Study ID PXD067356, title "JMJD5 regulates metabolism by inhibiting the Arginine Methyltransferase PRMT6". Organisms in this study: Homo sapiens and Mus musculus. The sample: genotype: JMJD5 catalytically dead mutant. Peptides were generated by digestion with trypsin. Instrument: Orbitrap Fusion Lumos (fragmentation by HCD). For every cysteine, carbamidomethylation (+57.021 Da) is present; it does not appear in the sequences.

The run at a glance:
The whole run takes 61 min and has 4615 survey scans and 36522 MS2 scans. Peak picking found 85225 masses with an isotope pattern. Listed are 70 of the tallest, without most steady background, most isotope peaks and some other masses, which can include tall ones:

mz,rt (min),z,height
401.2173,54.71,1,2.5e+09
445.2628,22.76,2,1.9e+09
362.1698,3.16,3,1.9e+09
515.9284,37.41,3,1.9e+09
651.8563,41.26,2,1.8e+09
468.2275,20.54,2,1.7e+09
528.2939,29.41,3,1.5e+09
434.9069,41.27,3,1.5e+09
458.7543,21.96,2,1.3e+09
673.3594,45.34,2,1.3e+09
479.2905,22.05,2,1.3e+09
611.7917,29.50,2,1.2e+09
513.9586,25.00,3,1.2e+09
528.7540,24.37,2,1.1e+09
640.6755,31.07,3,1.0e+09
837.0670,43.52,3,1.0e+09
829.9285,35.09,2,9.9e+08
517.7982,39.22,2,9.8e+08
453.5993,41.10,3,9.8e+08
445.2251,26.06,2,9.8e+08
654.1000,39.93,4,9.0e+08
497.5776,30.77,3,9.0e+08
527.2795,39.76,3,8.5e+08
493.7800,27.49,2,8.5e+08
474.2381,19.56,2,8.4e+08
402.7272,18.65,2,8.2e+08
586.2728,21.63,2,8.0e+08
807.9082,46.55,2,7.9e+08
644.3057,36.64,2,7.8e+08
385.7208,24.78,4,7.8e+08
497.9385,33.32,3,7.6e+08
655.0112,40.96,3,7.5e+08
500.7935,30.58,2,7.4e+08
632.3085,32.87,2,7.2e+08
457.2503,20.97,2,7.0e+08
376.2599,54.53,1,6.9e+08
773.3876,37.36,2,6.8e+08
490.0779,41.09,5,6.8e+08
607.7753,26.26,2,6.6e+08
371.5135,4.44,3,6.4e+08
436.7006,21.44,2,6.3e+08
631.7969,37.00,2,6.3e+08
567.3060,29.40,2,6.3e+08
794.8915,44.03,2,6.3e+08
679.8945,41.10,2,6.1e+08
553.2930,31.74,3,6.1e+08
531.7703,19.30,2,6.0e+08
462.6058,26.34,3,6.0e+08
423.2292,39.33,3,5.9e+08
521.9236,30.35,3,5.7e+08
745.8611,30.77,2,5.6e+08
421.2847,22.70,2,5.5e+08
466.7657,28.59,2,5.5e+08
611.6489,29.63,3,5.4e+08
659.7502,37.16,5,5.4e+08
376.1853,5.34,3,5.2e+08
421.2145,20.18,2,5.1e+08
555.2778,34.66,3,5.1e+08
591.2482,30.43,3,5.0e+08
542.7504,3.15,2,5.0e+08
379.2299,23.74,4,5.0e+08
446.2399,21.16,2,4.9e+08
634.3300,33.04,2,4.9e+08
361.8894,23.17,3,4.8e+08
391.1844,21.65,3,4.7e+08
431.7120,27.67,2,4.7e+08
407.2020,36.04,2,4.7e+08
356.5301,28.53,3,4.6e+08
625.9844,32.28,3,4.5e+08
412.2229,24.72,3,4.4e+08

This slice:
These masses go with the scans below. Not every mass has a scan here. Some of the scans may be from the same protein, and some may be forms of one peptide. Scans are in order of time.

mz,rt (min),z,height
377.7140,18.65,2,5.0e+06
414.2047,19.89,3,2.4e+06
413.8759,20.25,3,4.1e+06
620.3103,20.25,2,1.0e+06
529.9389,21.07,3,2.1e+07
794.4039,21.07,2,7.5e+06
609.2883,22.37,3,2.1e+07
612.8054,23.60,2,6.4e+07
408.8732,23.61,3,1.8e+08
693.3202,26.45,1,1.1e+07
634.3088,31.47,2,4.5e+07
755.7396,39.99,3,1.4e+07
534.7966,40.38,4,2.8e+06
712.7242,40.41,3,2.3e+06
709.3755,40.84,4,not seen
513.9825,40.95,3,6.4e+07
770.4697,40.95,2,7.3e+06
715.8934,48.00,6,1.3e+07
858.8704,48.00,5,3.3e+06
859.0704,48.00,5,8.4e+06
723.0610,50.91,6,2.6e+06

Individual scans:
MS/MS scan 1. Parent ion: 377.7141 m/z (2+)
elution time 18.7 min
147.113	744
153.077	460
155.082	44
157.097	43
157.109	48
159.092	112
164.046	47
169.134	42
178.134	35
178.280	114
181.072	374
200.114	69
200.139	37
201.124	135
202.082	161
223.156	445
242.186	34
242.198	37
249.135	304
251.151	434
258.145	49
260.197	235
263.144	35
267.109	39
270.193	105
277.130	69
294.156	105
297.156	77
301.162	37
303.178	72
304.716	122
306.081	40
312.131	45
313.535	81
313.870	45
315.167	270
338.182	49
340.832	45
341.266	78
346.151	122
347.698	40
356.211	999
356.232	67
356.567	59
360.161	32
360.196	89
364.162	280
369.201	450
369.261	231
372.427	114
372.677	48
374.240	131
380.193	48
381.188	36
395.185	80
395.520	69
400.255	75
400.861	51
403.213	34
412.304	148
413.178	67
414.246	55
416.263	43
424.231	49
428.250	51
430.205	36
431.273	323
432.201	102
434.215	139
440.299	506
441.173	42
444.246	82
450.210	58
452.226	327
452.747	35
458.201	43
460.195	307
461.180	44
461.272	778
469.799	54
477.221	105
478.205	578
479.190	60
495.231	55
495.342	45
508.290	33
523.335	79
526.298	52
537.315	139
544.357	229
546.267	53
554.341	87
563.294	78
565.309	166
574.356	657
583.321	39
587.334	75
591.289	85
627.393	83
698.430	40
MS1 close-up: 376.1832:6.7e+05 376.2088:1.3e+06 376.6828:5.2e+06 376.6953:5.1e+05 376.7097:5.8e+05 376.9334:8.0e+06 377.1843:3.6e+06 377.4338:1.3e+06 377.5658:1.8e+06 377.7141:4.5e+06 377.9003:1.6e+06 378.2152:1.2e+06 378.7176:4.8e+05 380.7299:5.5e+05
Candidate peptides: {"[+43.0058]-HISIGGK": "85%"}
Source protein: Hepatocyte growth factor receptor (MET, P08581)
Peaks accounted for:
147.11 y1
153.08 a1
181.07 b1
258.15 int. SIG
294.16 b2
315.17 int. SIGG
356.23 y4-H2O
369.20 p-NH3 2+
374.24 y4
381.19 b3
444.25 y5-NH3
461.27 y5
574.36 y6

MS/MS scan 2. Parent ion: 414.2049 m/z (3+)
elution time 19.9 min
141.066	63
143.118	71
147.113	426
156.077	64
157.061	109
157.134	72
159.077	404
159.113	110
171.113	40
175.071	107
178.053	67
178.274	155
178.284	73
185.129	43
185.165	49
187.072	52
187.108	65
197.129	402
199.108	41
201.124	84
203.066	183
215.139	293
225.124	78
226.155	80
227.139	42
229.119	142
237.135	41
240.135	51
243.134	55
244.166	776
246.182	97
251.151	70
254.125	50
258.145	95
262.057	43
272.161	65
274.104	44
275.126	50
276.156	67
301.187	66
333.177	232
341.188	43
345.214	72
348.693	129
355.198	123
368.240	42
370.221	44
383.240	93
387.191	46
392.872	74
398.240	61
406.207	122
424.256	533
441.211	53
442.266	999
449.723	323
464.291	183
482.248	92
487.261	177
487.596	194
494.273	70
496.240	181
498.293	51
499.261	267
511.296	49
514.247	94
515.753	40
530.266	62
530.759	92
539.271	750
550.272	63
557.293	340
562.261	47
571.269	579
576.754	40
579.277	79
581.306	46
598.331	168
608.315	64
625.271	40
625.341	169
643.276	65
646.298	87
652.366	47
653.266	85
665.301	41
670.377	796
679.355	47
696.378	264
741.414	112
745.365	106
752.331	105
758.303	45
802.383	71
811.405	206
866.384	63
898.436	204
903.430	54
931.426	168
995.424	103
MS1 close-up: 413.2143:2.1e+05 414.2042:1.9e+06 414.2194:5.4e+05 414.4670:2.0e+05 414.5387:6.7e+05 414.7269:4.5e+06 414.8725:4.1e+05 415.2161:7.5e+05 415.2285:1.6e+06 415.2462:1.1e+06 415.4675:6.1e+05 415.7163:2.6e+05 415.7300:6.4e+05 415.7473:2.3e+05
Candidate peptides: {"VNRLDM[+15.9949]YGEK": "99%"}
Source protein: AP-3 complex subunit mu-1 (AP3M1, Q9Y2T2) (or a close relative)
Peaks accounted for:
147.11 y1
258.15 y2-H2O
276.16 y2
333.18 y3
370.22 b3
392.87 p-CH4SO 3+
482.25 y8-CH4SO 2+
496.24 y4
514.25 y8 2+
539.27 y9-CH4SO 2+
562.26 y9-H2O 2+
571.27 y9 2+
579.28 y5-CH4SO
581.31 b5-NH3
598.33 b5
625.27 y5-H2O
643.28 y5
745.37 b6
758.30 y6
Probably co-isolated: ELVSDANQHVK [z=3] - b2 243.13, y2 246.18, y3 383.24, y4 511.30, y5 625.34, y6 696.38, y7 811.41, y8 898.44

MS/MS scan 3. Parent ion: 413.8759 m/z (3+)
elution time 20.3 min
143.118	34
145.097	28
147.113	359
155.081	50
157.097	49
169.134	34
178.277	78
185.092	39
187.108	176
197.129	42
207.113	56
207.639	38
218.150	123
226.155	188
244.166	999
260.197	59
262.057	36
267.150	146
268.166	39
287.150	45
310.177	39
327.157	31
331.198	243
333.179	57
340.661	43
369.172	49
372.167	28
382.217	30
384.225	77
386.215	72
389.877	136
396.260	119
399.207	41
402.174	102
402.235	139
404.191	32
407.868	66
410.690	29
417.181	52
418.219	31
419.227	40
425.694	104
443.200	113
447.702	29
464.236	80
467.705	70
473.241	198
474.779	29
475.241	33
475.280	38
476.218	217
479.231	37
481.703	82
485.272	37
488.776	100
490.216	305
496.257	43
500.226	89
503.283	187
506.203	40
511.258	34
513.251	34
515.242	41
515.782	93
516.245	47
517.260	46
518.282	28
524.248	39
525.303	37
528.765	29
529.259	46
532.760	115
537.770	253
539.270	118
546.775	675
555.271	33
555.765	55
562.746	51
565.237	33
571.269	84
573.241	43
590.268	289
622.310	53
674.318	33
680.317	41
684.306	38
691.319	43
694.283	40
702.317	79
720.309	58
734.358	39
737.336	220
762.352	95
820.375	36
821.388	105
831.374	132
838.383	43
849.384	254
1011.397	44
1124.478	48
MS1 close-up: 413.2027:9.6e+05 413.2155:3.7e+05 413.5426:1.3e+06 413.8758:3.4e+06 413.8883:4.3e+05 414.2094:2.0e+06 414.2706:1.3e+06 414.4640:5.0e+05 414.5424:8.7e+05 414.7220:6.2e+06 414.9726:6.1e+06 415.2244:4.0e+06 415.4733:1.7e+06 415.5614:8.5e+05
Candidate peptides: {"FFRNGDTASPK": "99%"}
Source protein: Protein disulfide-isomerase (P4HB, P07237)
Peaks accounted for:
147.11 y1
157.10 y3-H2O 2+
185.09 int. SP
226.16 y2-H2O
244.17 y2
267.15 a2
331.20 y3
369.17 b6 2+
384.23 y4-H2O
402.24 y4
407.87 p-H2O 3+
410.69 b7-H2O 2+
418.22 int. FRN
443.20 int. RNGD
464.24 y9-H2O 2+
473.24 y9 2+
475.24 int. FRNG
485.27 y5-H2O
490.22 b9-NH3 2+
503.28 y5
537.77 y10-H2O 2+
546.78 y10 2+
622.31 b5
720.31 b6-NH3
737.34 b6
820.38 b7-H2O
838.38 b7

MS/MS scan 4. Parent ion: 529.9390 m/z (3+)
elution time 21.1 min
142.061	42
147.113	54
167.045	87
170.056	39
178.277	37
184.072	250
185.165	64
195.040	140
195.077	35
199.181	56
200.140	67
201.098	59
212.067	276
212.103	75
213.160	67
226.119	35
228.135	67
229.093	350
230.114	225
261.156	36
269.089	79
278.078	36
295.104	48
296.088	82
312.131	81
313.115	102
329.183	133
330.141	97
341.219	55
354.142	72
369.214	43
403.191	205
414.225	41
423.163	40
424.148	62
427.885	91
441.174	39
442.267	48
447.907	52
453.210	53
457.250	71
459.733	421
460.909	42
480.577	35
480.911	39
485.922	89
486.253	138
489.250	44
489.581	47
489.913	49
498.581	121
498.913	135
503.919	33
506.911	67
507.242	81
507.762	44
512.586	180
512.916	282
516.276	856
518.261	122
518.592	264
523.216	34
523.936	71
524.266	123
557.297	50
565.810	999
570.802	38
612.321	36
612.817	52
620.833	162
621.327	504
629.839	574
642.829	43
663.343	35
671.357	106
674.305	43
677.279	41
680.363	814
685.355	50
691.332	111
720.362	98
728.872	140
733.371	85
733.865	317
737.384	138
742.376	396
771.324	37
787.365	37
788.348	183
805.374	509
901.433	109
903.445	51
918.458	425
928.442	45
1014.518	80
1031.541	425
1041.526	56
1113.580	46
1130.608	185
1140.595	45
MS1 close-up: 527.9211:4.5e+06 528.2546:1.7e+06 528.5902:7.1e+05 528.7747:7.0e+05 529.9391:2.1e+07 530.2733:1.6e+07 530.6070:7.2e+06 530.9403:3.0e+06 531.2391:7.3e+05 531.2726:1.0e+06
Candidate peptides: {"NNTQVLINCRNNK": "99%"}
Source protein: Small nuclear ribonucleoprotein Sm D2 (SNRPD2, P62316)
Peaks accounted for:
147.11 y1
185.17 int. VL-CO
200.14 int. QV-CO
201.10 a2
212.07 b2-NH3
212.10 int. TQ-H2O
213.16 int. VL
228.14 int. QV
229.09 b2
230.11 int. TQ
261.16 y2
312.13 b3-H2O
313.12 b3-NH3
329.18 int. TQV
330.14 b3
341.22 int. QVL
403.19 y6 2+
441.17 b4-NH3
442.27 int. TQVL
459.73 y7 2+
507.76 y8-NH3 2+
516.28 y8 2+
523.94 p-H2O 3+
524.27 p-NH3 3+
557.30 y9-NH3 2+
565.81 y9 2+
621.33 y10-NH3 2+
629.84 y10 2+
671.36 y11-H2O 2+
674.31 y5-NH3
680.36 y11 2+
691.33 y5
728.87 y12-NH3 2+
737.38 y12 2+
788.35 y6-NH3
805.37 y6
901.43 y7-NH3
918.46 y7
1014.52 y8-NH3
1031.54 y8
1113.58 y9-NH3
1130.61 y9

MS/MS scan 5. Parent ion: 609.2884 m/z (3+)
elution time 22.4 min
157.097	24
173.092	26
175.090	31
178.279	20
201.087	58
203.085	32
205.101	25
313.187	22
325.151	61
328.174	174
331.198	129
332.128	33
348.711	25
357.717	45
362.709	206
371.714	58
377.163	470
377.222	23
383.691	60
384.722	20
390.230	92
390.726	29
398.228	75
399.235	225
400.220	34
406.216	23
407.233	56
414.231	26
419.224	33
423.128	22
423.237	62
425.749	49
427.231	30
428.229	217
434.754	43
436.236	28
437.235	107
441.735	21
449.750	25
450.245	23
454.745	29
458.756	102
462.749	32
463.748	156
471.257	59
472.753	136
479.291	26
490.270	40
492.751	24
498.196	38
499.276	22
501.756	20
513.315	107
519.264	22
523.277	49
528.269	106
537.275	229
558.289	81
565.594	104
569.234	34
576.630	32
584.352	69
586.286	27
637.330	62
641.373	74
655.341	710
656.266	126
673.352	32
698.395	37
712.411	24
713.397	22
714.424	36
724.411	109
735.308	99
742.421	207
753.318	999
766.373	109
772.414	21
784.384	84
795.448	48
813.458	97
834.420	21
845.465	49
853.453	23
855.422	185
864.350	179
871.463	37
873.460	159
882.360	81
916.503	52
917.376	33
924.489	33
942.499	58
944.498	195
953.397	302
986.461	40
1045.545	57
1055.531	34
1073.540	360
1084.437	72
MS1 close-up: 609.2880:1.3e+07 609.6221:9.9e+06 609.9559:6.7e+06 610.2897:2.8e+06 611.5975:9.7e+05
Candidate peptides: {"RKIDAGTMAEPSAS[+79.9663]PSK": "90%", "RKIDAGTMAEPSASPS[+79.9663]K": "5%"}
Localization is not certain.
Source protein: Uncharacterized protein C9orf40 (C9orf40, Q8IXQ3)
Fragments explained for the leading candidate:
157.10 y3-H2O 2+
173.09 int. AE-CO
175.09 int. MA-CO
201.09 int. AE
203.09 int. MA
313.19 y3-H2O
328.17 y7-H3PO4 2+
331.20 y3
332.13 int. MAE
362.71 b7-H2O 2+
371.71 b7 2+
377.16 y7 2+
400.22 y4-H3PO4
423.13 int. PSAS[+79.9663]
428.23 b8-H2O 2+
437.24 b8 2+
463.75 b9-H2O 2+
471.26 y5-H3PO4
472.75 b9 2+
498.20 y4
513.32 b4
528.27 b10-H2O 2+
537.28 b10 2+
558.29 y6-H3PO4
569.23 y5
576.63 p-H3PO4 3+
584.35 b5
641.37 b6
655.34 y7-H3PO4
656.27 y6
714.42 a7
724.41 b7-H2O
735.31 y7-H2O
742.42 b7
753.32 y7
784.38 y8-H3PO4
845.47 a8
855.42 y9-H3PO4
864.35 y8-H2O
873.46 b8
882.36 y8
916.50 a9
944.50 b9
953.40 y9
986.46 y10-H3PO4
1045.55 a10
1055.53 b10-H2O
1073.54 b10
1084.44 y10

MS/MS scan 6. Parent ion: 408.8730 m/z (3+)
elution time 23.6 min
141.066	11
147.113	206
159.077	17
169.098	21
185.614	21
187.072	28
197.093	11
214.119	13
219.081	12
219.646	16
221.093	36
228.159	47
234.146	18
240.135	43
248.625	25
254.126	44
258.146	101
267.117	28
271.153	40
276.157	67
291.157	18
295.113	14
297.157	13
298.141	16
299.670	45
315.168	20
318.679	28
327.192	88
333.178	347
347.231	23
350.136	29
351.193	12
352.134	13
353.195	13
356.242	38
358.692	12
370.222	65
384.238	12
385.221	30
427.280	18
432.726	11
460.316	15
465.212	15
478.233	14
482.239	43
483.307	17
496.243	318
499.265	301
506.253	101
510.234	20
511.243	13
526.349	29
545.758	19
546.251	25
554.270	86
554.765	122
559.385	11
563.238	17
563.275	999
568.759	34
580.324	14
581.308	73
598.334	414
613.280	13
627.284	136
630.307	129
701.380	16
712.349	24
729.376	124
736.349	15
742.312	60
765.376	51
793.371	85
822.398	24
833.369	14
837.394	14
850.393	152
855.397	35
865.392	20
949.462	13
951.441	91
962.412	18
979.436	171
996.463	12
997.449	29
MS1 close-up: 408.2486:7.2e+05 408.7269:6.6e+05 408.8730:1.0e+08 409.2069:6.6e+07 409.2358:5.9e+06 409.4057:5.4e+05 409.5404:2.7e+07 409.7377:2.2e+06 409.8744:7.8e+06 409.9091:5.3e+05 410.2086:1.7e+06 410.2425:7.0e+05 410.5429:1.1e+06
Compared with scan 2, this peptide measures about 16.00 Da lighter. The peaks in common include that scan's b3, b5, y1, y2, y3 and y4. Moved by the same mass, divided by the ion's charge: scan 2's b6 to 729.38, y5 to 627.28, y6 to 742.31, y8 2+ to 506.25, y9 2+ to 563.28.
Candidate peptides: {"VNRLDMYGEK": "99%"}
Source protein: AP-3 complex subunit mu-1 (AP3M1, Q9Y2T2) (or a close relative)
Peaks accounted for:
147.11 y1
159.08 int. GE-CO
185.61 b3 2+
187.07 int. GE
197.09 b2-NH3
214.12 b2
221.09 int. YG
248.63 y4 2+
258.15 y2-H2O
267.12 int. MY-CO
271.15 int. NR
276.16 y2
291.16 b5-NH3 2+
295.11 int. MY
299.67 b5 2+
315.17 y3-H2O
333.18 y3
350.14 int. YGE
352.13 int. MYG
353.20 b3-NH3
370.22 b3
384.24 int. NRL
385.22 int. RLD
478.23 y4-H2O
483.31 b4
496.24 y4
499.27 int. NRLD
506.25 y8 2+
554.27 y9-H2O 2+
554.77 y9-NH3 2+
563.28 y9 2+
580.32 b5-H2O
581.31 b5-NH3
598.33 b5
627.28 y5
701.38 a6
712.35 b6-NH3
729.38 b6
742.31 y6
855.40 y7
949.46 b8

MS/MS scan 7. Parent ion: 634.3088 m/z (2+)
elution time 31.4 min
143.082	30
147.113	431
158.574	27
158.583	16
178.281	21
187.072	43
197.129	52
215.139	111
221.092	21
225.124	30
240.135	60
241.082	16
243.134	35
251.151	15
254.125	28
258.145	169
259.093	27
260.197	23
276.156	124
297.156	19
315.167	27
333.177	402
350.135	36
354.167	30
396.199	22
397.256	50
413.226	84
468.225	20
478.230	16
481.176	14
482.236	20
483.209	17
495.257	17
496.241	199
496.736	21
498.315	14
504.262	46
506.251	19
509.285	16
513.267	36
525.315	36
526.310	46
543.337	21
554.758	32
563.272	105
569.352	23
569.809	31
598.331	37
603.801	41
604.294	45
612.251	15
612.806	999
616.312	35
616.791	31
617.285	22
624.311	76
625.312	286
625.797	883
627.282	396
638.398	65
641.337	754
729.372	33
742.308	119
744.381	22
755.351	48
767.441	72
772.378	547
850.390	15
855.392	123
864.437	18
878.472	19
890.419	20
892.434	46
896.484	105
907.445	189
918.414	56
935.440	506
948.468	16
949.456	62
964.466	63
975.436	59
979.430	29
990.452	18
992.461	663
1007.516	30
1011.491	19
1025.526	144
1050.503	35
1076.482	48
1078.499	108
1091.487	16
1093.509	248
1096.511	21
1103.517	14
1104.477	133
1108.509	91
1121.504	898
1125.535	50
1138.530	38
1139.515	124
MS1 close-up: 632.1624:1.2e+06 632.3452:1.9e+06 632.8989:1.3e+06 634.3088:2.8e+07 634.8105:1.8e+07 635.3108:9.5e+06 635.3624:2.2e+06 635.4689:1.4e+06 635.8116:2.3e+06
Compared with scan 6, this peptide measures about 43.01 Da heavier. Shared peaks include scan 6's y2, y3, y4, y5, y6, y7, y8 2+ and y9 2+. Shifted by that mass: scan 6's b3 to 413.23, b4 to 526.31, b5 to 641.34, b6 to 772.38, b8 to 992.46.
Candidate peptides: {"[+43.0058]-VNRLDMYGEK": "90%"}
Source protein: AP-3 complex subunit mu-1 (AP3M1, Q9Y2T2) (or a close relative)
Peaks accounted for:
143.08 b1
147.11 y1
187.07 int. GE
221.09 int. YG
258.15 y2-H2O
276.16 y2
315.17 y3-H2O
333.18 y3
350.14 int. YGE
396.20 b3-NH3
413.23 b3
468.23 b7 2+
478.23 y4-H2O
481.18 int. MYGE
496.24 y4
496.74 b8 2+
498.32 a4
506.25 y8 2+
509.29 b4-NH3
526.31 b4
554.76 y9-NH3 2+
563.27 y9 2+
624.31 b5-NH3
625.80 p-NH3 2+
627.28 y5
641.34 b5
742.31 y6
744.38 a6
755.35 b6-NH3
772.38 b6
855.39 y7
907.45 a7
918.41 b7-NH3
935.44 b7
964.47 a8
975.44 b8-NH3
992.46 b8
1011.49 y8
1093.51 a9
1104.48 b9-NH3
1108.51 y9-NH3
1121.50 b9
1125.54 y9

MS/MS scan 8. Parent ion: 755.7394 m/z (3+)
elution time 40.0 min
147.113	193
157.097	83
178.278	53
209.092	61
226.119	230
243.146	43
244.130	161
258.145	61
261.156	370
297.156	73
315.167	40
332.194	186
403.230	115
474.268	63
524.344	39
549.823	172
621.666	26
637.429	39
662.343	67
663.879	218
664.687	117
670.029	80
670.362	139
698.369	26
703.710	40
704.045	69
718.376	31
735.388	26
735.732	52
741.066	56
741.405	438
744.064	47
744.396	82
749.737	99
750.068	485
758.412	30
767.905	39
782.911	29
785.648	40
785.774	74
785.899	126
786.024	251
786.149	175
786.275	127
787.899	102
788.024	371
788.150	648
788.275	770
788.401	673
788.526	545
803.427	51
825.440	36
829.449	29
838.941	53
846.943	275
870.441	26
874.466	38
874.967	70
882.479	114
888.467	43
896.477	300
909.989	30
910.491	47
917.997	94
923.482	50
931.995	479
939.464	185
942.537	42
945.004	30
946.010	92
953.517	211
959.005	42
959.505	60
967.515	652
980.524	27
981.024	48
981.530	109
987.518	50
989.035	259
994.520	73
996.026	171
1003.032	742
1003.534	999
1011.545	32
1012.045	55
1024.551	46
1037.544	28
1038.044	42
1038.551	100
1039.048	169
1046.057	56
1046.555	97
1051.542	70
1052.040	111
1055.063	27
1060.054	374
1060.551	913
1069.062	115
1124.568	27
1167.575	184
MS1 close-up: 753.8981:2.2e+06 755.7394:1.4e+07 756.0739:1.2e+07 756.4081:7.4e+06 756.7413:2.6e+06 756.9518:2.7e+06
Candidate peptides: {"[+43.0058]-LTPQGQRDLDRIAGQVAAANK": "85%"}
Source protein: Small ribosomal subunit protein eS19 (RPS19, P39019)
Peaks accounted for:
147.11 y1
157.10 b1
243.15 y2-H2O
244.13 y2-NH3
258.15 b2
261.16 y2
315.17 y3-NH3
332.19 y3
403.23 y4
474.27 y5
549.82 y11 2+
662.34 b11 2+
663.88 y13 2+
670.03 y19 3+
670.36 y19 3+ 13C
703.71 y20 3+
704.05 y20 3+ 13C
749.74 p-H2O 3+
750.07 p-NH3 3+
758.41 y8
782.91 b14 2+
829.45 y9
846.94 b15 2+
896.48 b16 2+
923.48 b17-NH3 2+
932.00 b17 2+
939.46 b8
942.54 y10
959.01 b18-NH3 2+
959.51 b18-NH3 2+ 13C
967.52 b18 2+
994.52 b19-NH3 2+
996.03 y19-NH3 2+
1003.03 b19 2+
1003.53 b19 2+ 13C
1046.06 y20-H2O 2+
1046.56 y20-NH3 2+
1051.54 b20-NH3 2+
1052.04 b20-NH3 2+ 13C
1055.06 y20 2+
1060.05 b20 2+
1060.55 b20 2+ 13C
1167.58 b10

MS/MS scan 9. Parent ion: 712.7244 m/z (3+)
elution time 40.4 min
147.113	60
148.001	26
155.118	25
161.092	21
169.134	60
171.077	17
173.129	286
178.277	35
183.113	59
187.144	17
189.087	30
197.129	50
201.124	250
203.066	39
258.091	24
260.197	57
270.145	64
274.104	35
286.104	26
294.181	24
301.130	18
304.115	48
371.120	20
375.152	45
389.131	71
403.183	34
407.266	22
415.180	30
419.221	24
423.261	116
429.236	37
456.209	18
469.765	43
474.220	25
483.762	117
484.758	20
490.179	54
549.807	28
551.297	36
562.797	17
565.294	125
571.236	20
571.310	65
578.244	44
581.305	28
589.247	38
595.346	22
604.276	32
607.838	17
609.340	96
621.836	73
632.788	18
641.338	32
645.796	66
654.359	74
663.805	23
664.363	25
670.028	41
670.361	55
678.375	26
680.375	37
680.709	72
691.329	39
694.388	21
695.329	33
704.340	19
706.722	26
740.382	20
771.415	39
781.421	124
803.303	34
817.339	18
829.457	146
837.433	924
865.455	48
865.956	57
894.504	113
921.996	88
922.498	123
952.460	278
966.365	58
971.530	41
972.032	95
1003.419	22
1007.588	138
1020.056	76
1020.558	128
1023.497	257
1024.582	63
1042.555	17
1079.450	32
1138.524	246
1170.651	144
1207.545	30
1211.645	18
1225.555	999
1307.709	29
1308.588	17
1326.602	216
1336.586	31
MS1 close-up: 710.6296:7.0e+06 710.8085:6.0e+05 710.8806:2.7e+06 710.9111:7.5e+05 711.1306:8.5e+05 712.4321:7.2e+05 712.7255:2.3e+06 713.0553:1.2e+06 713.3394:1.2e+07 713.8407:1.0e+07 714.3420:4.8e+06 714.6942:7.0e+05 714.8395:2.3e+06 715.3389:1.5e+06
Candidate peptides: {"PPVISTPHHYLISIYRDK": "99%"}
Source protein: AP-3 complex subunit mu-1 (AP3M1, Q9Y2T2)
Peaks accounted for:
147.11 y1
294.18 b3
407.27 b4
483.76 b9 2+
565.29 b10 2+
581.31 y4
595.35 b6
621.84 b11 2+
654.36 y10 2+
678.38 b12 2+
680.38 y17 3+
680.71 y17 3+ 13C
694.39 y5
706.72 p-H2O 3+
771.42 y12 2+
781.42 y6
829.46 b8
865.46 y14 2+
865.96 y14 2+ 13C
894.50 y7
922.00 y15 2+
922.50 y15 2+ 13C
971.53 y16 2+
1007.59 y8
1020.06 y17 2+
1020.56 y17 2+ 13C
1170.65 y9
1307.71 y10

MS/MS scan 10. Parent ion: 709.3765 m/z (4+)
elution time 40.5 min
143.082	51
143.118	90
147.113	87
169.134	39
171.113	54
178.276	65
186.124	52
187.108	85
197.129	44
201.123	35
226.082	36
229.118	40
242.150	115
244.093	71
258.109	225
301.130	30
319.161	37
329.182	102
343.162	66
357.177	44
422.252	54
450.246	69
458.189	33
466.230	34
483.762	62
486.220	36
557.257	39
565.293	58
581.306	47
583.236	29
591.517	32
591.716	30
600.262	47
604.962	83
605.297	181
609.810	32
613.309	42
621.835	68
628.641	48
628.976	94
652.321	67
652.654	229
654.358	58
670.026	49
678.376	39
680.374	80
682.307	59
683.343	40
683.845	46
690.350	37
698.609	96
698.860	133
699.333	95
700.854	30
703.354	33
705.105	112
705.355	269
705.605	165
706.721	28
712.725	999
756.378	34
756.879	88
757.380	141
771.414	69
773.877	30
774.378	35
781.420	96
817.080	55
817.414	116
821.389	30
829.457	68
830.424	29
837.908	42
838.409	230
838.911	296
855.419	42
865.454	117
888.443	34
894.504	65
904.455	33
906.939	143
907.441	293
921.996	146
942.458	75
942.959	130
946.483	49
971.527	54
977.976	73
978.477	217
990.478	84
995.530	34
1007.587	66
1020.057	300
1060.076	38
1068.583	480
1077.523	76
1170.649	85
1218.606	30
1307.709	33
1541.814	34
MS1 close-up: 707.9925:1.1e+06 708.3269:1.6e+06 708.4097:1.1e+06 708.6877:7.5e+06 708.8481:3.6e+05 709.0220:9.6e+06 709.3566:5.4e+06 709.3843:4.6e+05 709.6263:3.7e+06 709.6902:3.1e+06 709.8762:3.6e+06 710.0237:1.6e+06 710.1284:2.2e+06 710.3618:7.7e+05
Relative to scan 9, this peptide measures about 698.33 Da heavier. Shared peaks include scan 9's y10, y10 2+, y12 2+, y14 2+, y15 2+, y16 2+, y17 2+ and y17 3+.
Candidate peptides: {"AADVENVPPVISTPHHYLISIYRDK": "99%"}
Source protein: AP-3 complex subunit mu-1 (AP3M1, Q9Y2T2)
Peaks accounted for:
143.08 b2
147.11 y1
258.11 b3
329.18 a4
343.16 int. VEN
357.18 b4
458.19 int. DVEN
486.22 b5
581.31 y4
583.24 b6-NH3
600.26 b6
654.36 y10 2+
680.37 y17 3+
682.31 b7-NH3
699.33 b7
712.73 y18 3+
771.41 y12 2+
781.42 y6
865.45 y14 2+
894.50 y7
922.00 y15 2+
971.53 y16 2+
1007.59 y8
1020.06 y17 2+
1060.08 y18-NH3 2+
1068.58 y18 2+
1170.65 y9
1307.71 y10
1541.81 y12

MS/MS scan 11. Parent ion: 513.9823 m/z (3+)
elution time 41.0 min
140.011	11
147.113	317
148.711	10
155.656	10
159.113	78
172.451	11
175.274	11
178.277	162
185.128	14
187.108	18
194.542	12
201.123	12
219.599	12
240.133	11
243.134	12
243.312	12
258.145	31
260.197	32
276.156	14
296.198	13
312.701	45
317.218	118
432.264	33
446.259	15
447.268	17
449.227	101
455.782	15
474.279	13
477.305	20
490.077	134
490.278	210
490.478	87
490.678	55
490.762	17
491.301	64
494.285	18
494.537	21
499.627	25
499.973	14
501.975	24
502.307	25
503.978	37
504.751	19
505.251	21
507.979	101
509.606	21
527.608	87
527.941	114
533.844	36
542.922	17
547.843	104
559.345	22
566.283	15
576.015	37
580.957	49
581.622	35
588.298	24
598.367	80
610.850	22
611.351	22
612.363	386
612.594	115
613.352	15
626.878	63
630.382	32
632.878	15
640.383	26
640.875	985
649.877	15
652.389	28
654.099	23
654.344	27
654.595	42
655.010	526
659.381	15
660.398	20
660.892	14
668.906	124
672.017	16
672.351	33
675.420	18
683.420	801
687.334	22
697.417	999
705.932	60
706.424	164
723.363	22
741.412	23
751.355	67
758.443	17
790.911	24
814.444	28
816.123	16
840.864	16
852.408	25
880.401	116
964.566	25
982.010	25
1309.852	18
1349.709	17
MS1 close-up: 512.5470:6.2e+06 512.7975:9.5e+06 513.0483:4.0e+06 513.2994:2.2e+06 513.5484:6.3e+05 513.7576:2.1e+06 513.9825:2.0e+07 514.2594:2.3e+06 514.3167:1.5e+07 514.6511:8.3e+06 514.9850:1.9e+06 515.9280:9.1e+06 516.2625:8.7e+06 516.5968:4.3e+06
Candidate peptides: {"SVARRVLQALEGLK": "99%"}
Source protein: Small ribosomal subunit protein eS19 (RPS19, P39019)
Peaks accounted for:
147.11 y1
159.11 y3 2+
185.13 int. AL
187.11 b2
240.13 b3-H2O
243.13 int. LE
258.15 b3
260.20 y2
317.22 y3
446.26 y4
447.27 b8-NH3 2+
455.78 b8 2+
491.30 b9 2+
507.98 p-H2O 3+
547.84 b10 2+
559.35 y5
612.36 b11 2+
613.35 y6-NH3
630.38 y6
640.88 b12 2+
652.39 b6-NH3
668.91 y12-NH3 2+
697.42 b13 2+
741.41 y7-NH3
758.44 y7
964.57 b9-NH3

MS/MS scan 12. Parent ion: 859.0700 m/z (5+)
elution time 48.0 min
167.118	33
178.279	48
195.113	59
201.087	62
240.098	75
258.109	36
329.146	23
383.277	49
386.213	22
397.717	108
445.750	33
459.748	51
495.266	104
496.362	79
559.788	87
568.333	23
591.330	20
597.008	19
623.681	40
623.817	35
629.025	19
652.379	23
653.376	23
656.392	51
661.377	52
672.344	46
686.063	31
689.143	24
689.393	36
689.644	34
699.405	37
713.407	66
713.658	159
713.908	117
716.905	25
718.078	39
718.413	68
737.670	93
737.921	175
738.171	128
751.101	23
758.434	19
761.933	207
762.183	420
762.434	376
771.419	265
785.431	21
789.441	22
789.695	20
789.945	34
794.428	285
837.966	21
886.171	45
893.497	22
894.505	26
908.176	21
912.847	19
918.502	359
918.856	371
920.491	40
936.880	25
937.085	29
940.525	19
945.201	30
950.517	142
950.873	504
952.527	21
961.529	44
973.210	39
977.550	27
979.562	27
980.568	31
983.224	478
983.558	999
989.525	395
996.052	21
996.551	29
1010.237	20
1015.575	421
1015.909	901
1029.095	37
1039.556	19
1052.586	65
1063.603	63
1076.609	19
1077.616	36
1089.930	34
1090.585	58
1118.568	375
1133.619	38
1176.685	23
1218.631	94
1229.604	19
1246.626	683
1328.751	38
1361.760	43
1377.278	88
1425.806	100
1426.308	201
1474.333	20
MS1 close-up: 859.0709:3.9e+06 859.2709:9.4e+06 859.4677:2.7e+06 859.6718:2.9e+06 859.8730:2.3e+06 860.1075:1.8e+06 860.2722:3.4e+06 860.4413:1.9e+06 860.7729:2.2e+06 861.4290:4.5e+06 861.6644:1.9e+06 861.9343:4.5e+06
Candidate peptides: {"RLLLCDFAEQPPPPPLWIRPPGVAHAGQLLGVPEQHRK picked at isotope +1": "99%"}
Source protein: Uncharacterized protein C9orf40 (C9orf40, Q8IXQ3)
Peaks accounted for:
167.12 int. PP-CO
195.11 int. PP
201.09 int. AE
240.10 int. EQ-H2O
258.11 int. EQ
329.15 int. AEQ
383.28 b3
386.21 b6 2+
397.72 y6 2+
459.75 b7 2+
495.27 b8 2+
496.36 b4
559.79 b9 2+
568.33 y4
591.33 int. PPPLW
623.82 b10 2+
656.39 b5
672.34 b11 2+
716.91 y13 2+
771.42 b6
785.43 y14 2+
794.43 y6
886.17 y24 3+
893.50 y7
894.51 y7 13C
950.52 y8
950.87 y26 3+
961.53 a8
983.22 y27 3+
983.56 y27 3+ 13C
989.53 b8
996.05 y19 2+
996.55 y19 2+ 13C
1015.58 y28 3+
1015.91 y28 3+ 13C
1063.60 y9
1118.57 b9
1176.69 y10
1218.63 a10
1229.60 b10-NH3
1246.63 b10
1328.75 y24 2+
1361.76 y12
1377.28 y25 2+
1425.81 y26 2+
1426.31 y26 2+ 13C
1474.33 y27 2+

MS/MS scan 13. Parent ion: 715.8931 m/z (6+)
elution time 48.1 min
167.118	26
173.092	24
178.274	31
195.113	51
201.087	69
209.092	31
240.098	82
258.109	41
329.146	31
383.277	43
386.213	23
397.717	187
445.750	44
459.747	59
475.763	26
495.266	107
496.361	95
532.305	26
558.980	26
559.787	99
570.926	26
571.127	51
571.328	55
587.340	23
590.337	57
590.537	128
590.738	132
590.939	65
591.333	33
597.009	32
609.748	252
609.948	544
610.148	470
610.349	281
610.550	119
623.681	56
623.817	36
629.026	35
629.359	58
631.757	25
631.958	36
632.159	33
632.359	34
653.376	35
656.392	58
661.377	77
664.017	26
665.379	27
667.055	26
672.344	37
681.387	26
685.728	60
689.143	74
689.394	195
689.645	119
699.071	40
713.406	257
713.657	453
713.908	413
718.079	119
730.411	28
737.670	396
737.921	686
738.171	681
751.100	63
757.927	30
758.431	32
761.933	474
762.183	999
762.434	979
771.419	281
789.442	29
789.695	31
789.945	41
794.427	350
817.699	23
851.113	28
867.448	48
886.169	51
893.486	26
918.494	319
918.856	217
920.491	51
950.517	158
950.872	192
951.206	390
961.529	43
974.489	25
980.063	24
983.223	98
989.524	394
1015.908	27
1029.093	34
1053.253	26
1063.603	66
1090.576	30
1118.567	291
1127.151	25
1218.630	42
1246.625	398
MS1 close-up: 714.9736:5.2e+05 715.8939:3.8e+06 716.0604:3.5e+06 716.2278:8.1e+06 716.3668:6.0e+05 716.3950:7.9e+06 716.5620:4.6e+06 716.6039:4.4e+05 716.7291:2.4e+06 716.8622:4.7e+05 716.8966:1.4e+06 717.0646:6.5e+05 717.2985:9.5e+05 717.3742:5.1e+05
Candidate peptides: {"RLLLCDFAEQPPPPPLWIRPPGVAHAGQLLGVPEQHRK": "90%"}
Source protein: Uncharacterized protein C9orf40 (C9orf40, Q8IXQ3)
Peaks accounted for:
329.15 int. AEQ
383.28 b3
386.21 b6 2+
397.72 y6 2+
459.75 b7 2+
475.76 y8 2+
495.27 b8 2+
496.36 b4
532.31 y9 2+
559.79 b9 2+
591.33 int. PPPLW
623.82 b10 2+
656.39 b5
672.34 b11 2+
681.39 y12 2+
771.42 b6
794.43 y6
886.17 y24 3+
918.49 b7
950.52 y8
950.87 y26 3+
951.21 y26 3+ 13C
961.53 a8
983.22 y27 3+
989.52 b8
1063.60 y9
1090.58 a9
1118.57 b9
1218.63 a10
1246.63 b10

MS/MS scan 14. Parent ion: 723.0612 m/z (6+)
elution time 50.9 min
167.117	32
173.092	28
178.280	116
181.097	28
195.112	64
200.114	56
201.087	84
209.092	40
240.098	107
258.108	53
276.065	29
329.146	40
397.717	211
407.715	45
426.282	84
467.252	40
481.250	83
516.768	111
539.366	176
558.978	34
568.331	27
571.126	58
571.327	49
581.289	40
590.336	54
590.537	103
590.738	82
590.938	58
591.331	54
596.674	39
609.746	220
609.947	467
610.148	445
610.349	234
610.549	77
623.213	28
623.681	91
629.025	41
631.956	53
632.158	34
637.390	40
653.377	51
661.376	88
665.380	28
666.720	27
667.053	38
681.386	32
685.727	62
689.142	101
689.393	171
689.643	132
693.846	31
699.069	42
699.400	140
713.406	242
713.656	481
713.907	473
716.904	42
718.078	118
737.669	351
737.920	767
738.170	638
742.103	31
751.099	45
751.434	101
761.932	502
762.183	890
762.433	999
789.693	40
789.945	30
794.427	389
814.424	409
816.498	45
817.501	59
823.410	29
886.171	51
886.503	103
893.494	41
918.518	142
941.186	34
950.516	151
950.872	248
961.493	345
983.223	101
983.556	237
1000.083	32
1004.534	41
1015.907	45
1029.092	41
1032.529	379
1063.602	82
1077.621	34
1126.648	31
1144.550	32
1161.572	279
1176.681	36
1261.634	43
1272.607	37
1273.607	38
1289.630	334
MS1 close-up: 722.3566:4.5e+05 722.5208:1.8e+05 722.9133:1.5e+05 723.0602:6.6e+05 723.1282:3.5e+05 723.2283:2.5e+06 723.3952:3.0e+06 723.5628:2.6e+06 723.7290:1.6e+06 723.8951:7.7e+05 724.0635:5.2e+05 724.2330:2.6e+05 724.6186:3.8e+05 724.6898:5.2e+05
Relative to scan 13, this peptide measures about 43.01 Da heavier. Recurring here: scan 13's y6, y6 2+, y8, y9, y12 2+, y24 3+, y26 3+ and y27 3+. Moved by the same mass, divided by the ion's charge: scan 13's b3 to 426.28, b4 to 539.37, b5 to 699.40, b6 to 814.42, b6 2+ to 407.72.
Candidate peptides: {"[+43.0058]-RLLLCDFAEQPPPPPLWIRPPGVAHAGQLLGVPEQHRK": "65%"}
Source protein: Uncharacterized protein C9orf40 (C9orf40, Q8IXQ3), if the peptide is right
Peaks accounted for:
200.11 b1
329.15 int. AEQ
397.72 y6 2+
407.72 b6 2+
426.28 b3
467.25 y8-NH3 2+
481.25 b7 2+
516.77 b8 2+
539.37 b4
568.33 y4
581.29 b9 2+
591.33 int. PPPLW
681.39 y12 2+
693.85 b11 2+
699.40 b5
716.90 y13 2+
794.43 y6
814.42 b6
886.17 y24 3+
886.50 y24 3+ 13C
893.49 y7
918.52 y25 3+
950.52 y8
950.87 y26 3+
961.49 b7
983.22 y27 3+
983.56 y27 3+ 13C
1004.53 a8
1032.53 b8
1063.60 y9
1144.55 b9-NH3
1161.57 b9
1176.68 y10
1261.63 a10
1272.61 b10-NH3
1273.61 b10-NH3 13C
1289.63 b10

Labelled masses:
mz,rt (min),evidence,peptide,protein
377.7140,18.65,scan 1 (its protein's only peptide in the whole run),[+43.0058]-HISIGGK,MET (rests on one peptide)
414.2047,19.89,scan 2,VNRLDM[+15.9949]YGEK,AP3M1 (or a close relative)
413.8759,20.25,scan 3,FFRNGDTASPK,P4HB
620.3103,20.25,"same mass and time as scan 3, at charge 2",FFRNGDTASPK,P4HB
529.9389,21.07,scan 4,NNTQVLINCRNNK,SNRPD2
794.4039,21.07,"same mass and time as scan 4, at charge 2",NNTQVLINCRNNK,SNRPD2
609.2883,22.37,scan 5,RKIDAGTMAEPSAS[+79.9663]PSK (site uncertain),C9orf40
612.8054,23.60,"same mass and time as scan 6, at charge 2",VNRLDMYGEK,AP3M1 (or a close relative)
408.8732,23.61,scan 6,VNRLDMYGEK,AP3M1 (or a close relative)
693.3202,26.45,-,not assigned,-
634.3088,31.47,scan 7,[+43.0058]-VNRLDMYGEK,AP3M1 (or a close relative)
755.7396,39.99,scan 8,[+43.0058]-LTPQGQRDLDRIAGQVAAANK,RPS19
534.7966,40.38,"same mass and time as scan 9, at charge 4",PPVISTPHHYLISIYRDK,AP3M1
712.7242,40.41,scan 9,PPVISTPHHYLISIYRDK,AP3M1
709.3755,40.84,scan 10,AADVENVPPVISTPHHYLISIYRDK,AP3M1
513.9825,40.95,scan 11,SVARRVLQALEGLK,RPS19
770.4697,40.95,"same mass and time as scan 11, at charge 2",SVARRVLQALEGLK,RPS19
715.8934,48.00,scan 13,RLLLCDFAEQPPPPPLWIRPPGVAHAGQLLGVPEQHRK,C9orf40
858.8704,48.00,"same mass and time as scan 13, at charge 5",RLLLCDFAEQPPPPPLWIRPPGVAHAGQLLGVPEQHRK,C9orf40
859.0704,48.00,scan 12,RLLLCDFAEQPPPPPLWIRPPGVAHAGQLLGVPEQHRK picked at isotope +1,C9orf40
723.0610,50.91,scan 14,[+43.0058]-RLLLCDFAEQPPPPPLWIRPPGVAHAGQLLGVPEQHRK (uncertain),"C9orf40, if the peptide is right"

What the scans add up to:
- Scans 2, 6, 7, 9 and 10: 3 peptides of AP-3 complex subunit mu-1 (AP3M1, Q9Y2T2). These scans cover residues 39-63 and 389-398 of its 418 residues. 1 of the peptides could also come from a close relative.
- Scans 5, 12 and 13: 2 peptides of Uncharacterized protein C9orf40 (C9orf40, Q8IXQ3). These scans cover residues 18-72 of its 194 residues. Scan 14 may belong here too.
- Scans 8 and 11: 2 peptides of Small ribosomal subunit protein eS19 (RPS19, P39019). These scans cover residues 98-111 and 123-143 of its 145 residues.